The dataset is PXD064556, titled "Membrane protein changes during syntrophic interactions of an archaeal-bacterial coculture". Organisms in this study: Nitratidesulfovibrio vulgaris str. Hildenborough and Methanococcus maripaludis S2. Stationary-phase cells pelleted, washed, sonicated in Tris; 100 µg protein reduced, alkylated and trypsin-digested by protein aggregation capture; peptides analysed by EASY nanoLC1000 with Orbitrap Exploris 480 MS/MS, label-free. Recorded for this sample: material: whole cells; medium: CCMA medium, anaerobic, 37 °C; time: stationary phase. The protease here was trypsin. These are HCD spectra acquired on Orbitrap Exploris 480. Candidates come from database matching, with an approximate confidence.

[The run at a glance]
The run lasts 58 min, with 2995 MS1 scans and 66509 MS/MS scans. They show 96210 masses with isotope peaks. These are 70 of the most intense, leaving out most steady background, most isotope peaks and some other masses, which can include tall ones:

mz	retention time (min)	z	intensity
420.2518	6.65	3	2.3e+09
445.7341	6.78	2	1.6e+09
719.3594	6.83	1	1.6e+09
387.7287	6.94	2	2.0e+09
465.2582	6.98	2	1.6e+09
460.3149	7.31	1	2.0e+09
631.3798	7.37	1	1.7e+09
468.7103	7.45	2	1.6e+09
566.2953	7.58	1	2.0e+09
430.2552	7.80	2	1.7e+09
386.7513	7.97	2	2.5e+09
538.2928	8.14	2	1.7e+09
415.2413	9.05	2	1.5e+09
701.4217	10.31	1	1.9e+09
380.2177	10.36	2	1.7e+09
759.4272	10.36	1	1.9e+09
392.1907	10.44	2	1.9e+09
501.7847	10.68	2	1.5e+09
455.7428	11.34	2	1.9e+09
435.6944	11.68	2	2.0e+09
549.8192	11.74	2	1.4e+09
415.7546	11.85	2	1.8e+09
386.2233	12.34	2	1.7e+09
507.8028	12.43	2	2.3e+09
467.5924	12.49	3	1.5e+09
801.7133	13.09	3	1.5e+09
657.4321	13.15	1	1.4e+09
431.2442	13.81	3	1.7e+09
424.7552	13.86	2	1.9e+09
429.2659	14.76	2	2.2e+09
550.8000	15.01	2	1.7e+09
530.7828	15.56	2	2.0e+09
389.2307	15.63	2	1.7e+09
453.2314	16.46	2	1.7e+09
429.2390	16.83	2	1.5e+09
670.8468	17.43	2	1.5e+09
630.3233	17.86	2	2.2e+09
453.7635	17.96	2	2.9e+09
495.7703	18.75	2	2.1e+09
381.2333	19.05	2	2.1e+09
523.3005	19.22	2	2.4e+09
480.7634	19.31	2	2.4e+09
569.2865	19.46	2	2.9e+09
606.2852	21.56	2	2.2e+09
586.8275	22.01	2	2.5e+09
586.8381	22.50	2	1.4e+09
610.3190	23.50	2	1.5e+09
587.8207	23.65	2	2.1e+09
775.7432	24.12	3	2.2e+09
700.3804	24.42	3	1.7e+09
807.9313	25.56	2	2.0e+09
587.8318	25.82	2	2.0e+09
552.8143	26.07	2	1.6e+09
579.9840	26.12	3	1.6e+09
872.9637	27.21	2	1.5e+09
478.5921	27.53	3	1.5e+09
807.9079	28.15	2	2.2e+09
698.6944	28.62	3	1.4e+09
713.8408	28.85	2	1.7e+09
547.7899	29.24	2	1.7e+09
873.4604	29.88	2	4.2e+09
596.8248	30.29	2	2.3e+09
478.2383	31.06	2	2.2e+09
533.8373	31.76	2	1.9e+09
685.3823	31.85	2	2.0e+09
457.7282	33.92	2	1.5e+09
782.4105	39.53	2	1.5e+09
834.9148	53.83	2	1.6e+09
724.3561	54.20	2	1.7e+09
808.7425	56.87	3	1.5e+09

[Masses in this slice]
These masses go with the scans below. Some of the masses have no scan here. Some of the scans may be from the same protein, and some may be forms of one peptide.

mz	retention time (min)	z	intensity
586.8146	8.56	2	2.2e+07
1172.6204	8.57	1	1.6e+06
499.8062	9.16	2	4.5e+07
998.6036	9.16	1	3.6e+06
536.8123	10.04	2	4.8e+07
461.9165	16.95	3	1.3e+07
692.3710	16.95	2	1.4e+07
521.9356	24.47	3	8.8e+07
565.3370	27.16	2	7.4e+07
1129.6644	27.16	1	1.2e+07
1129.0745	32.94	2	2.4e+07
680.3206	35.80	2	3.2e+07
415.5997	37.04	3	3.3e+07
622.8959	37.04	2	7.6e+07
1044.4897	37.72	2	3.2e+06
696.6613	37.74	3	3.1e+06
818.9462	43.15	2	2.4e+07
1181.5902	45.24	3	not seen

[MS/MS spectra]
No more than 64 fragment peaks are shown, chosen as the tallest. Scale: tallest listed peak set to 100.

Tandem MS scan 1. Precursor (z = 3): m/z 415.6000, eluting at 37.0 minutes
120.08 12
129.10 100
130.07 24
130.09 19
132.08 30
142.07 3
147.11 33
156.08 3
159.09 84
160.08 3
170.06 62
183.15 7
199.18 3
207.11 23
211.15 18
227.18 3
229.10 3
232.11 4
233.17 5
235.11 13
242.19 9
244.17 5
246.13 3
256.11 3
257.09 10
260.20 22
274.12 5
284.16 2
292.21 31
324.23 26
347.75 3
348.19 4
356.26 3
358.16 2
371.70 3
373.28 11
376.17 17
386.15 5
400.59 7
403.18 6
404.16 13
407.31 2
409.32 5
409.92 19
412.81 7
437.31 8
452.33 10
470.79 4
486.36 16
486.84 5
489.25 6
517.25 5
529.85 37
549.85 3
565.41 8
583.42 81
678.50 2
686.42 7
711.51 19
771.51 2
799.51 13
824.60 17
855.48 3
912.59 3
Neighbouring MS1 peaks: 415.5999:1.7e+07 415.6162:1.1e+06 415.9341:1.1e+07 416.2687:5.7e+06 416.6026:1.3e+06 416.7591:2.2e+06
First choice: WSFLKPLIIK, probability 0.99
From: Protein DVU_0531 (DVU_0531, P33393, Nitratidesulfovibrio vulgaris)
Fragment ions: 120.08 = immonium F, 129.10 = y1-H2O, 130.09 = y1-NH3, 147.11 = y1, 159.09 = immonium W, 183.15 = int. PL-CO, 199.18 = int. LI-CO, 207.11 = int. SF-CO, 211.15 = int. PL, 227.18 = int. LI, 235.11 = int. SF, 242.19 = y2-H2O, 246.13 = a2, 256.11 = b2-H2O, 260.20 = y2, 274.12 = b2, 292.21 = y5++, 324.23 = int. PLI, 347.75 = y6-NH3++, 348.19 = int. SFL, 356.26 = y6++, 371.70 = b6-NH3++, 373.28 = y3, 403.18 = b3-H2O, 409.92 = parent-NH3+++, 412.81 = y7++, 437.31 = int. PLII, 452.33 = int. LKPL, 529.85 = y9++, 583.42 = y5, 711.51 = y6, 824.60 = y7, 855.48 = b7-NH3

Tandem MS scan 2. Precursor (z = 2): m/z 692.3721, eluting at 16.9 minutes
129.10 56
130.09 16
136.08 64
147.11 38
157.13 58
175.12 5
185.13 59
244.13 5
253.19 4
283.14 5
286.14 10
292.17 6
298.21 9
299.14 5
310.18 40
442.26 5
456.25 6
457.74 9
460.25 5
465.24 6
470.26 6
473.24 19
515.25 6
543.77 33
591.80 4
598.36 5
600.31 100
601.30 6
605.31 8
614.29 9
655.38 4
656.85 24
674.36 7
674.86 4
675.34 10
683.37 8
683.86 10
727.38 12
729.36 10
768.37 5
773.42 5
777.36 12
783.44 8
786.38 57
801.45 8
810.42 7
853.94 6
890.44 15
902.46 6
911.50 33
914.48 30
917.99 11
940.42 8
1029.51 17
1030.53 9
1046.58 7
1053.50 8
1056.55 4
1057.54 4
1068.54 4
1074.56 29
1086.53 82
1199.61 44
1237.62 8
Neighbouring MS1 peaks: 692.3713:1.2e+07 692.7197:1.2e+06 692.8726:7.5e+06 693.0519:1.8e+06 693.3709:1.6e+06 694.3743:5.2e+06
First choice: ALLGDKGGAQYYK, probability 0.99
From: Protein DVU_0531 (DVU_0531, P33393, Nitratidesulfovibrio vulgaris)
Fragment ions: 129.10 = y1-H2O, 130.09 = y1-NH3, 136.08 = immonium Y, 147.11 = y1, 157.13 = a2, 185.13 = b2, 244.13 = int. DK, 286.14 = int. LGD, 292.17 = y2-H2O, 298.21 = b3, 310.18 = y2, 456.25 = b10++, 457.74 = y8++, 470.26 = b5, 473.24 = y3, 515.25 = y9++, 543.77 = y10++, 591.80 = y11-NH3++, 598.36 = b6, 600.31 = y11++, 601.30 = y4, 655.38 = b7, 656.85 = y12++, 683.37 = parent-H2O++, 683.86 = parent-NH3++, 729.36 = y6, 783.44 = b9, 786.38 = y7, 911.50 = b10, 914.48 = y8, 1029.51 = y9, 1056.55 = b11-H2O, 1057.54 = b11-NH3, 1074.56 = b11, 1086.53 = y10, 1199.61 = y11, 1237.62 = b12

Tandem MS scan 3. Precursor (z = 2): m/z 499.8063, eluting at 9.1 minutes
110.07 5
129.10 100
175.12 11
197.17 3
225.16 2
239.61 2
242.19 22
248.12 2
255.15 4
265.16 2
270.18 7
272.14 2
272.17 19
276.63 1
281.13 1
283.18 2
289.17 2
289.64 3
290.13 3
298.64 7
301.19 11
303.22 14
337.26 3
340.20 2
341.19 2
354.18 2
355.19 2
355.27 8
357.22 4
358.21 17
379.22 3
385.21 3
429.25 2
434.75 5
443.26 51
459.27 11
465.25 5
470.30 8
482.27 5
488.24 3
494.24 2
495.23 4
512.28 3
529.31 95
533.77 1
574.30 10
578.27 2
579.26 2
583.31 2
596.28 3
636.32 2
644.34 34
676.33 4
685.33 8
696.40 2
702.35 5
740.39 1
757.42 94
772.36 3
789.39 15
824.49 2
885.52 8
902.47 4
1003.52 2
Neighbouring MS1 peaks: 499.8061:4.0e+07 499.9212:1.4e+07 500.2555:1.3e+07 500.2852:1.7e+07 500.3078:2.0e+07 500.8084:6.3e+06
First choice: IKIDPEKR, probability 0.99
From: Protein DVU_0531 (DVU_0531, P33393, Nitratidesulfovibrio vulgaris)
Fragment ions: 175.12 = y1, 225.16 = b2-NH3, 242.19 = b2, 265.16 = y4++, 303.22 = y2, 337.26 = b3-H2O, 355.27 = b3, 357.22 = int. KID, 379.22 = y6++, 434.75 = y7-NH3++, 443.26 = y7++, 470.30 = b4, 512.28 = y4-NH3, 529.31 = y4, 644.34 = y5, 696.40 = b6, 740.39 = y6-NH3, 757.42 = y6, 824.49 = b7, 885.52 = y7
Likely co-fragmented peptide: KGGDHTLSQDGINR/3 at m/z 499.92, with 289.17 = y2, 459.27 = y4, 495.23 = b5, 574.30 = y5, 596.28 = b6, 789.39 = y7, 902.47 = y8, 1003.52 = y9

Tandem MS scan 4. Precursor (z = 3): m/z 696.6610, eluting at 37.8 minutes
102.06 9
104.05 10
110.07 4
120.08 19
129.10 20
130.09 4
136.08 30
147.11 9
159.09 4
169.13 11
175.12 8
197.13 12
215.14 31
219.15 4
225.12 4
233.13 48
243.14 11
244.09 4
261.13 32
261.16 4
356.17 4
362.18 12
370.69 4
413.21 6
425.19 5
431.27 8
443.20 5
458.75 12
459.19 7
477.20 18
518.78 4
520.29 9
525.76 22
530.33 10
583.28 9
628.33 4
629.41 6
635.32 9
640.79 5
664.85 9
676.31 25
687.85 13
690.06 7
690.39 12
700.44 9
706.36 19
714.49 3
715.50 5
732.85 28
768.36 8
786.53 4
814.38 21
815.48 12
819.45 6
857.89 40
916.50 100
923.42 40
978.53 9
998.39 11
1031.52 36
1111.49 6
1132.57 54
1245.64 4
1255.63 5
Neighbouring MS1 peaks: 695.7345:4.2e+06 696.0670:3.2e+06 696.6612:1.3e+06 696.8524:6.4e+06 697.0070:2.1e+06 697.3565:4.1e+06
First choice: EIMSYIADDFREMTPNR, probability 0.99
From: Protein DVU_0531 (DVU_0531, P33393, Nitratidesulfovibrio vulgaris)
Fragment ions: 102.06 = a1, 104.05 = immonium M, 120.08 = immonium F, 136.08 = immonium Y, 175.12 = y1, 215.14 = a2, 225.12 = b2-H2O, 243.14 = b2, 356.17 = b3-H2O, 443.20 = b4-H2O, 459.19 = int. EMTP, 525.76 = y8++, 583.28 = y9++, 640.79 = y10++, 676.31 = y11++, 732.85 = y12++, 814.38 = y13++, 857.89 = y14++, 923.42 = b8
Likely co-fragmented peptide: M[Oxidation]LTDPIADMLTR/2 at m/z 696.85, with 261.13 = b2, 362.18 = b3, 477.20 = b4, 520.29 = y4, 635.32 = y5, 706.36 = y6, 819.45 = y7, 916.50 = y8, 1031.52 = y9, 1132.57 = y10

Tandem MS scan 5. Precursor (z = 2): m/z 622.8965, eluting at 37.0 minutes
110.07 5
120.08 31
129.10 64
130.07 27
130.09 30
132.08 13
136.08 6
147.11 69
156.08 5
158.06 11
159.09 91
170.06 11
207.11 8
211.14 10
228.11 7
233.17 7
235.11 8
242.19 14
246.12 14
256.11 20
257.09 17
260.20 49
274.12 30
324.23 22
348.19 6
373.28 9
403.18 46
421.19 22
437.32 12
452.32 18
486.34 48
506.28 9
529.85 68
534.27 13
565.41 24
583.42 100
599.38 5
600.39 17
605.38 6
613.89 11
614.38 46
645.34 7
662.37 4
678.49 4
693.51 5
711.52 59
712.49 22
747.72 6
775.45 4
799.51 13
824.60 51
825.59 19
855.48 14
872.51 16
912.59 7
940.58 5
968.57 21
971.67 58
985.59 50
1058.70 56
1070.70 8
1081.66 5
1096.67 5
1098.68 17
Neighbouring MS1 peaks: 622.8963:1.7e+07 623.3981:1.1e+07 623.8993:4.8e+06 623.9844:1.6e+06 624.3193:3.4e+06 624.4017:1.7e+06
The same neutral mass as scan 1, in a different charge state and at about the same time. Shared peaks include scan 1's b2, y1, y2, y3, y5, y6, y7 and y9++.
First choice: WSFLKPLIIK, probability 0.99
From: Protein DVU_0531 (DVU_0531, P33393, Nitratidesulfovibrio vulgaris)
Fragment ions: 120.08 = immonium F, 129.10 = y1-H2O, 130.09 = y1-NH3, 147.11 = y1, 159.09 = immonium W, 207.11 = int. SF-CO, 211.14 = int. PL, 235.11 = int. SF, 242.19 = y2-H2O, 246.12 = a2, 256.11 = b2-H2O, 260.20 = y2, 274.12 = b2, 324.23 = int. PLI, 348.19 = int. SFL, 373.28 = y3, 403.18 = b3-H2O, 421.19 = b3, 437.32 = int. PLII, 452.32 = int. LKPL, 486.34 = y8++, 506.28 = a4, 529.85 = y9++, 534.27 = b4, 583.42 = y5, 613.89 = parent-H2O++, 614.38 = parent-NH3++, 645.34 = b5-NH3, 662.37 = b5, 711.52 = y6, 824.60 = y7, 855.48 = b7-NH3, 872.51 = b7, 968.57 = b8-NH3, 971.67 = y8, 985.59 = b8, 1058.70 = y9, 1081.66 = b9-NH3, 1098.68 = b9

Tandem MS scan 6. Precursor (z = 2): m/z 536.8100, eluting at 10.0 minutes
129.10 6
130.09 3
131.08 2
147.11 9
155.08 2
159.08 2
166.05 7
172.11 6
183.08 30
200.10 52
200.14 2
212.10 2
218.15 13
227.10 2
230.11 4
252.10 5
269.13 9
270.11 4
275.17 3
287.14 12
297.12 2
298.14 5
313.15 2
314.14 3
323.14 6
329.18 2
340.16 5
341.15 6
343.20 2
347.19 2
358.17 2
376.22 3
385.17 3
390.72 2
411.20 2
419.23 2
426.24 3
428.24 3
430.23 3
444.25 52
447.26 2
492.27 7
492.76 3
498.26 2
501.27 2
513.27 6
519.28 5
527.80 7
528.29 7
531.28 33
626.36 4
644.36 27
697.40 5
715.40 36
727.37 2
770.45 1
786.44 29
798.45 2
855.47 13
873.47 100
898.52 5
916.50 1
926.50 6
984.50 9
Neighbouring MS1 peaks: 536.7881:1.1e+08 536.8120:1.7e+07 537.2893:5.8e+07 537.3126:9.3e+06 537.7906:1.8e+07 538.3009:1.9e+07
First choice: RDQILATGAK, probability 0.99
From: Protein DVU_0531 (DVU_0531, P33393, Nitratidesulfovibrio vulgaris)
Fragment ions: 129.10 = y1-H2O, 130.09 = y1-NH3, 147.11 = y1, 200.14 = y2-H2O, 218.15 = y2, 275.17 = y3, 376.22 = y4, 390.72 = b7-H2O++, 419.23 = b8-H2O++, 428.24 = b8++, 430.23 = y5-NH3, 447.26 = y5, 513.27 = b4, 527.80 = parent-H2O++, 528.29 = parent-NH3++, 626.36 = b5, 697.40 = b6, 770.45 = a7, 798.45 = b7, 855.47 = b8, 898.52 = y9-H2O, 916.50 = y9, 926.50 = b9
Likely co-fragmented peptide: AQSAALSPEAK/2 at m/z 536.79, with 200.10 = b2, 287.14 = b3, 347.19 = y3, 358.17 = b4, 444.25 = y4, 531.28 = y5, 644.36 = y6, 715.40 = y7, 786.44 = y8, 873.47 = y9

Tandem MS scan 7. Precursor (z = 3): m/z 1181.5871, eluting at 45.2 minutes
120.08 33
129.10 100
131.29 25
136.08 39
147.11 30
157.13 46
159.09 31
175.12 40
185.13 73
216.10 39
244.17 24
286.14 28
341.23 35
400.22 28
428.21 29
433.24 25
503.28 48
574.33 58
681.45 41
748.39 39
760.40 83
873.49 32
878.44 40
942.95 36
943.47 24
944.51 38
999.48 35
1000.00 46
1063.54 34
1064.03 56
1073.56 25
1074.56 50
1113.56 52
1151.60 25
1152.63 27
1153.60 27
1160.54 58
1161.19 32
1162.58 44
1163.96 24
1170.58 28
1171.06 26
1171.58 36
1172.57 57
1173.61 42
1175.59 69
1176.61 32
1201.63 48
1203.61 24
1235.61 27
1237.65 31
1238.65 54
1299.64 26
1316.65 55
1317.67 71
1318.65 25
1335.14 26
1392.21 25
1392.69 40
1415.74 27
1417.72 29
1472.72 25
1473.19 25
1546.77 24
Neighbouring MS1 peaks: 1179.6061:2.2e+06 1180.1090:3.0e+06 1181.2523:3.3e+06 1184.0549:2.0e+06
First choice: ALLGDKGGAQ[Deamidated]YYKEMEELEVDQEALWANIEK selected as M+1, probability 0.80 / ALLGDKGGAQYYKEMEELEVDQEALWANIEK selected as M+2, probability 0.10
Deamidation and a 13C precursor both add about 1 Da.
From: Protein DVU_0531 (DVU_0531, P33393, Nitratidesulfovibrio vulgaris)
Fragment ions (first sequence): 129.10 = y1-H2O, 136.08 = immonium Y, 147.11 = y1, 157.13 = a2, 159.09 = immonium W, 185.13 = b2, 286.14 = int. LGD, 428.21 = int. ANIE, 503.28 = y4, 574.33 = y5, 748.39 = b14++, 760.40 = y6, 873.49 = y7, 878.44 = b16++, 942.95 = b17++, 944.51 = y8, 999.48 = b18++, 1064.03 = b19++, 1073.56 = y9, 1074.56 = y9 iso1, 1113.56 = b20++, 1171.06 = b21++, 1175.59 = parent-NH3+++, 1201.63 = y10, 1299.64 = y11-NH3, 1316.65 = y11, 1317.67 = y11 iso1, 1335.14 = b24++, 1415.74 = y12, 1472.72 = y25++

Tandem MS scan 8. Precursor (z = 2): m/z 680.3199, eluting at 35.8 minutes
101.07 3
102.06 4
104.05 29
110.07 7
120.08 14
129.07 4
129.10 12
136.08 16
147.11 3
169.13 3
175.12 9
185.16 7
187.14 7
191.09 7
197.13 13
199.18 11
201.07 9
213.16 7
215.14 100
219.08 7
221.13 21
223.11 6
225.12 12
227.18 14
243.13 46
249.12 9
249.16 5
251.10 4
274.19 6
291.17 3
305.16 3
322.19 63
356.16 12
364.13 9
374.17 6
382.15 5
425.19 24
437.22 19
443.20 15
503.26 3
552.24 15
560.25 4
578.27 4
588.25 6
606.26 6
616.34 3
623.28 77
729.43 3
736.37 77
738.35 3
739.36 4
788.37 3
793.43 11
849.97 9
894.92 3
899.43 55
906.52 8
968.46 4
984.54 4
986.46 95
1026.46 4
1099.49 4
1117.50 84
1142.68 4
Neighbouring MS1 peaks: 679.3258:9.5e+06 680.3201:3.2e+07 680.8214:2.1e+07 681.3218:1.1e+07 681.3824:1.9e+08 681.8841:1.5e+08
First choice: EIMSYIADDFR, probability 0.99
From: Protein DVU_0531 (DVU_0531, P33393, Nitratidesulfovibrio vulgaris)
Fragment ions: 102.06 = a1, 104.05 = immonium M, 120.08 = immonium F, 136.08 = immonium Y, 175.12 = y1, 191.09 = int. MS-CO, 201.07 = int. MS-H2O, 215.14 = a2, 219.08 = int. MS, 223.11 = int. SY-CO, 225.12 = b2-H2O, 243.13 = b2, 251.10 = int. SY, 305.16 = y2-NH3, 322.19 = y2, 356.16 = b3-H2O, 364.13 = int. MSY-H2O, 374.17 = b3, 382.15 = int. MSY, 437.22 = y3, 443.20 = b4-H2O, 552.24 = y4, 606.26 = b5-H2O, 623.28 = y5, 736.37 = y6, 899.43 = y7, 968.46 = y8-H2O, 986.46 = y8, 1099.49 = y9-H2O, 1117.50 = y9

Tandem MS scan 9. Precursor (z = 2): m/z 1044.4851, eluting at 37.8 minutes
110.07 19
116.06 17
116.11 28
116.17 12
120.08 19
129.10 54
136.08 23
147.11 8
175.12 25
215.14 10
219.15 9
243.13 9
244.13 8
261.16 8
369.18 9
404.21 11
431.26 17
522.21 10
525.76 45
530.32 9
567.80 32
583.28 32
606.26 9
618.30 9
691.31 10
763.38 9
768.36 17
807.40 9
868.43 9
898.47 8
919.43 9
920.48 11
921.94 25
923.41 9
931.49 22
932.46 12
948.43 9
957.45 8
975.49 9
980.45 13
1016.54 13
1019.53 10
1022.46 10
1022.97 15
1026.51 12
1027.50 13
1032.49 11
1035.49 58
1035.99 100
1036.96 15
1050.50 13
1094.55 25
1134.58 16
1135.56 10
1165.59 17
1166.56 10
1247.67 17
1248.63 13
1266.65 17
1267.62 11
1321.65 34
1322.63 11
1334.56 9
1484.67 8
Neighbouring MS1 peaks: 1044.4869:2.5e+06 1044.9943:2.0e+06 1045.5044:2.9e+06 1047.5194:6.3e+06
The same neutral mass as scan 4, in a different charge state and at about the same time. The peaks in common include scan 4's b2, b8, y1, y8++ and y9++.
First choice: EIMSYIADDFREMTPNR, probability 0.90
From: Protein DVU_0531 (DVU_0531, P33393, Nitratidesulfovibrio vulgaris)
Fragment ions: 120.08 = immonium F, 136.08 = immonium Y, 175.12 = y1, 215.14 = a2, 243.13 = b2, 369.18 = y3-NH3, 525.76 = y8++, 583.28 = y9++, 606.26 = b5-H2O, 618.30 = y5, 923.41 = b8, 948.43 = b16-H2O++, 1032.49 = y8-H2O, 1035.49 = parent-H2O++, 1035.99 = parent-H2O++ iso1, 1050.50 = y8, 1334.56 = y11-NH3

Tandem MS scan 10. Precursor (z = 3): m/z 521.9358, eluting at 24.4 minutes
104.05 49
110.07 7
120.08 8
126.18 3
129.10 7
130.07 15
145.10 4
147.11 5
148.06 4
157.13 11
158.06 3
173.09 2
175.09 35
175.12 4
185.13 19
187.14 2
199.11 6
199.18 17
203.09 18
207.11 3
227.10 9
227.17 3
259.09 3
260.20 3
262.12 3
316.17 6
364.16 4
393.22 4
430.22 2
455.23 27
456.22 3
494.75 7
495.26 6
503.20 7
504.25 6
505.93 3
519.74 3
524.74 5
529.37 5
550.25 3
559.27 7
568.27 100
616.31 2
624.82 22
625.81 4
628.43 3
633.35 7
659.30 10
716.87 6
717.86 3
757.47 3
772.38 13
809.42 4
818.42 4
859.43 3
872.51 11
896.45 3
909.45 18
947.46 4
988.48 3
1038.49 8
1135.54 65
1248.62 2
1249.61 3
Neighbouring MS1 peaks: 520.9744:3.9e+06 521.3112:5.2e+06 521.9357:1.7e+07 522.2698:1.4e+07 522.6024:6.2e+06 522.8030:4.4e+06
First choice: MAIIPEHLRPEEE, probability 0.99
From: Protein DVU_0531 (DVU_0531, P33393, Nitratidesulfovibrio vulgaris)
Fragment ions: 104.05 = immonium M, 110.07 = immonium H, 148.06 = y1, 157.13 = int. AI-CO, 175.09 = a2, 185.13 = int. AI, 199.11 = int. PE-CO, 199.18 = int. II-CO, 203.09 = b2, 227.10 = int. PE, 227.17 = int. II, 259.09 = y2-H2O, 316.17 = b3, 455.23 = y7++, 503.20 = y4, 519.74 = y8++, 559.27 = y9-H2O++, 568.27 = y9++, 616.31 = y10-NH3++, 624.82 = y10++, 633.35 = int. PEHLR, 659.30 = y5, 716.87 = y12++, 772.38 = y6, 909.45 = y7, 1038.49 = y8, 1135.54 = y9, 1248.62 = y10

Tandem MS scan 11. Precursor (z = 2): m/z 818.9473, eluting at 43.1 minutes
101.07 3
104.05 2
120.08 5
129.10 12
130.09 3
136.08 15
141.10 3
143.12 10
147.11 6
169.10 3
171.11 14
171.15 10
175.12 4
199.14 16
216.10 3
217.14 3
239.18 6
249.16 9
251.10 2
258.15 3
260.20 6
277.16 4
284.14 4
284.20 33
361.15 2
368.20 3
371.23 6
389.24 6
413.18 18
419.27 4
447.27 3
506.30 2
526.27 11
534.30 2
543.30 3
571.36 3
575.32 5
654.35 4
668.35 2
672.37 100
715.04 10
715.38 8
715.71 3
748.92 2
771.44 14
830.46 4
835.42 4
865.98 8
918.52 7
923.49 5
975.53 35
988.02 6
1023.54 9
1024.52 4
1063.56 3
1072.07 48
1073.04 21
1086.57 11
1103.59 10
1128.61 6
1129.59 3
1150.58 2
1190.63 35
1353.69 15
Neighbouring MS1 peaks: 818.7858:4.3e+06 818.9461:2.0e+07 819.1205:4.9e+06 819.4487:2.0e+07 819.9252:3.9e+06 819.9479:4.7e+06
First choice: GLLYSQGFVPWELK, probability 0.99
From: Protein DVU_0531 (DVU_0531, P33393, Nitratidesulfovibrio vulgaris)
Fragment ions: 101.07 = immonium Q, 120.08 = immonium F, 129.10 = y1-H2O, 130.09 = y1-NH3, 136.08 = immonium Y, 143.12 = a2, 147.11 = y1, 171.11 = b2, 216.10 = int. SQ, 249.16 = int. LY-CO, 251.10 = int. YS, 260.20 = y2, 277.16 = int. LY, 284.14 = int. PW, 284.20 = b3, 371.23 = y3-H2O, 389.24 = y3, 413.18 = int. PWE, 526.27 = int. PWEL, 575.32 = y4, 668.35 = y11-H2O++, 672.37 = y5, 771.44 = y6, 918.52 = y7, 975.53 = y8, 1086.57 = y9-NH3, 1103.59 = y9, 1190.63 = y10, 1353.69 = y11

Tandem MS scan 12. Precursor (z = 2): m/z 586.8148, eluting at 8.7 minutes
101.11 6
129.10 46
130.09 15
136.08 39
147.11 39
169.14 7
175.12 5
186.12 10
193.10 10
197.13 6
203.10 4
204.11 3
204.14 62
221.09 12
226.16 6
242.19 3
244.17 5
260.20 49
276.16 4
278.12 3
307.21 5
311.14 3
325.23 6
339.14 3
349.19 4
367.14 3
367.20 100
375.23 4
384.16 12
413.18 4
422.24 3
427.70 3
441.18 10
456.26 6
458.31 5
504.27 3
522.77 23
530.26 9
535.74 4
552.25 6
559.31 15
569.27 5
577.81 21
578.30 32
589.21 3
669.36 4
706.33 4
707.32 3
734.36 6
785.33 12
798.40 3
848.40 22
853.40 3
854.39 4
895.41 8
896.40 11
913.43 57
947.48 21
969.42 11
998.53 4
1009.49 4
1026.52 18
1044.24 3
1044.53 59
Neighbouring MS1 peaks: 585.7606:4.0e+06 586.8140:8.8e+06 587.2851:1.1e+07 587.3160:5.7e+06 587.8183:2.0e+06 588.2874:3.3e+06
First choice: KPVNTEEDLK, probability 0.99
From: Protein DVU_0531 (DVU_0531, P33393, Nitratidesulfovibrio vulgaris)
Fragment ions: 101.11 = a1, 129.10 = y1-H2O, 130.09 = y1-NH3, 147.11 = y1, 169.14 = int. PV-CO, 197.13 = int. PV, 226.16 = b2, 242.19 = y2-H2O, 260.20 = y2, 307.21 = b3-H2O, 325.23 = b3, 375.23 = y3, 422.24 = b4-NH3, 504.27 = y4, 522.77 = y9++, 577.81 = parent-H2O++, 578.30 = parent-NH3++, 669.36 = b6, 734.36 = y6, 798.40 = b7, 848.40 = y7, 895.41 = b8-H2O, 896.40 = b8-NH3, 913.43 = b8, 947.48 = y8, 998.53 = a9, 1009.49 = b9-NH3, 1026.52 = b9, 1044.53 = y9

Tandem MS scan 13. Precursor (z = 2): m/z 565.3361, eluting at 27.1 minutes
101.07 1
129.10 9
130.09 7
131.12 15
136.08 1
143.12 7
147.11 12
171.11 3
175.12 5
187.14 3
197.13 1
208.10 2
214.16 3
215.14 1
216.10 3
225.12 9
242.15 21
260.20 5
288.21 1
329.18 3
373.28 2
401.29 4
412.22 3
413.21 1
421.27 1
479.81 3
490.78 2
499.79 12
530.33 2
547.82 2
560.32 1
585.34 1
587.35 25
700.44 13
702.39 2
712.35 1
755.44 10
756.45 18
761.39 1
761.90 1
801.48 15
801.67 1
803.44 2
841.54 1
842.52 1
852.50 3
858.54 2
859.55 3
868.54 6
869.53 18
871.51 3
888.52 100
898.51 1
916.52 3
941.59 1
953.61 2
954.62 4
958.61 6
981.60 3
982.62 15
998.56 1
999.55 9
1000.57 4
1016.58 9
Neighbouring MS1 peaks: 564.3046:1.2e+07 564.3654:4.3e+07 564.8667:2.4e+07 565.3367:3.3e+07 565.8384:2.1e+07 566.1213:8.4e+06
First choice: IQSTLGEIIR, probability 0.99
From: Protein DVU_0531 (DVU_0531, P33393, Nitratidesulfovibrio vulgaris)
Fragment ions: 101.07 = immonium Q, 143.12 = int. LG-CO, 171.11 = int. LG, 175.12 = y1, 187.14 = int. TL-CO, 197.13 = int. TL-H2O, 214.16 = a2, 215.14 = int. TL, 216.10 = int. QS, 225.12 = b2-NH3, 242.15 = b2, 288.21 = y2, 329.18 = b3, 401.29 = y3, 412.22 = b4-H2O, 499.79 = y9-H2O++, 530.33 = y4, 587.35 = y5, 700.44 = y6, 801.48 = y7, 888.52 = y8, 998.56 = y9-H2O, 999.55 = y9-NH3, 1016.58 = y9

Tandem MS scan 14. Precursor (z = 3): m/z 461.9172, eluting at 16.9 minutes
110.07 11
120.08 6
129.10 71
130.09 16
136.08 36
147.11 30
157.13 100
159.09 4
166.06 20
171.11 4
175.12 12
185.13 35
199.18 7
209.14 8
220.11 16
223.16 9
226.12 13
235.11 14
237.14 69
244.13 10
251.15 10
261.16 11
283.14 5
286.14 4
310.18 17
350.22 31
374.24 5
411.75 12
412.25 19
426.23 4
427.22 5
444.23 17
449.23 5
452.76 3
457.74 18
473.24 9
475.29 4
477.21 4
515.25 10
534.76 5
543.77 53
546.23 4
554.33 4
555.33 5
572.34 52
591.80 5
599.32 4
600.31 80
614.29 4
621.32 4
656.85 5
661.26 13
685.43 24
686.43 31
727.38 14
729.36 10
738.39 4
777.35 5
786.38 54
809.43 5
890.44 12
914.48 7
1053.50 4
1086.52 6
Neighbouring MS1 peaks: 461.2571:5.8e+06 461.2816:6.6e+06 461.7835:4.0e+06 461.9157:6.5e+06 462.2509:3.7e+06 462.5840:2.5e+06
Same neutral mass as scan 2, in a different charge state and at about the same time. The peaks in common include scan 2's y7, y8, y8++, y9++, y10, y10++, y11++ and y12++.
First choice: ALLGDKGGAQYYK, probability 0.99
From: Protein DVU_0531 (DVU_0531, P33393, Nitratidesulfovibrio vulgaris)
Fragment ions: 129.10 = y1-H2O, 130.09 = y1-NH3, 136.08 = immonium Y, 147.11 = y1, 157.13 = a2, 171.11 = int. LG, 185.13 = b2, 244.13 = int. DK, 286.14 = int. LGD, 310.18 = y2, 449.23 = y8-NH3++, 457.74 = y8++, 473.24 = y3, 515.25 = y9++, 534.76 = y10-H2O++, 543.77 = y10++, 591.80 = y11-NH3++, 600.31 = y11++, 656.85 = y12++, 729.36 = y6, 786.38 = y7, 914.48 = y8, 1086.52 = y10
Likely co-fragmented peptide: VHIPTLNK/2 at m/z 461.28, with 237.14 = b2, 261.16 = y2, 350.22 = b3, 374.24 = y3, 475.29 = y4, 572.34 = y5, 685.43 = y6

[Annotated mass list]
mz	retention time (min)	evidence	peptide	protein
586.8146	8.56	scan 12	KPVNTEEDLK	DVU_0531
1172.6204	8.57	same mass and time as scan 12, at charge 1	KPVNTEEDLK	DVU_0531
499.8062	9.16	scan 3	IKIDPEKR	DVU_0531
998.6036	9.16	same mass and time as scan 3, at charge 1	IKIDPEKR	DVU_0531
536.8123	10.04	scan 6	RDQILATGAK	DVU_0531
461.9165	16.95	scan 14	ALLGDKGGAQYYK	DVU_0531
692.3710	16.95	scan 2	ALLGDKGGAQYYK	DVU_0531
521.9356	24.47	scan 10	MAIIPEHLRPEEE	DVU_0531
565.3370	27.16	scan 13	IQSTLGEIIR	DVU_0531
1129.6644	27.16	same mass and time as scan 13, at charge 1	IQSTLGEIIR	DVU_0531
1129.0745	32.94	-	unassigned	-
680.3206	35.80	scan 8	EIMSYIADDFR	DVU_0531
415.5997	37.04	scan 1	WSFLKPLIIK	DVU_0531
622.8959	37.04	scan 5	WSFLKPLIIK	DVU_0531
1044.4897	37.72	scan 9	EIMSYIADDFREMTPNR	DVU_0531
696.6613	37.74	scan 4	EIMSYIADDFREMTPNR	DVU_0531
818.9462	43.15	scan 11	GLLYSQGFVPWELK	DVU_0531
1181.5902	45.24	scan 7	ALLGDKGGAQ[Deamidated]YYKEMEELEVDQEALWANIEK selected as M+1 (uncertain)	DVU_0531

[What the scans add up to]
- Scans 1, 2, 3, 4, 5, 6, 7, 8, 9, 10, 11, 12, 13 and 14: 11 peptides of Protein DVU_0531 (DVU_0531, P33393, Nitratidesulfovibrio vulgaris). These scans cover residues 10-50, 91-100, 146-159, 326-333, 358-374, 404-413 and 439-461 of its 461 residues.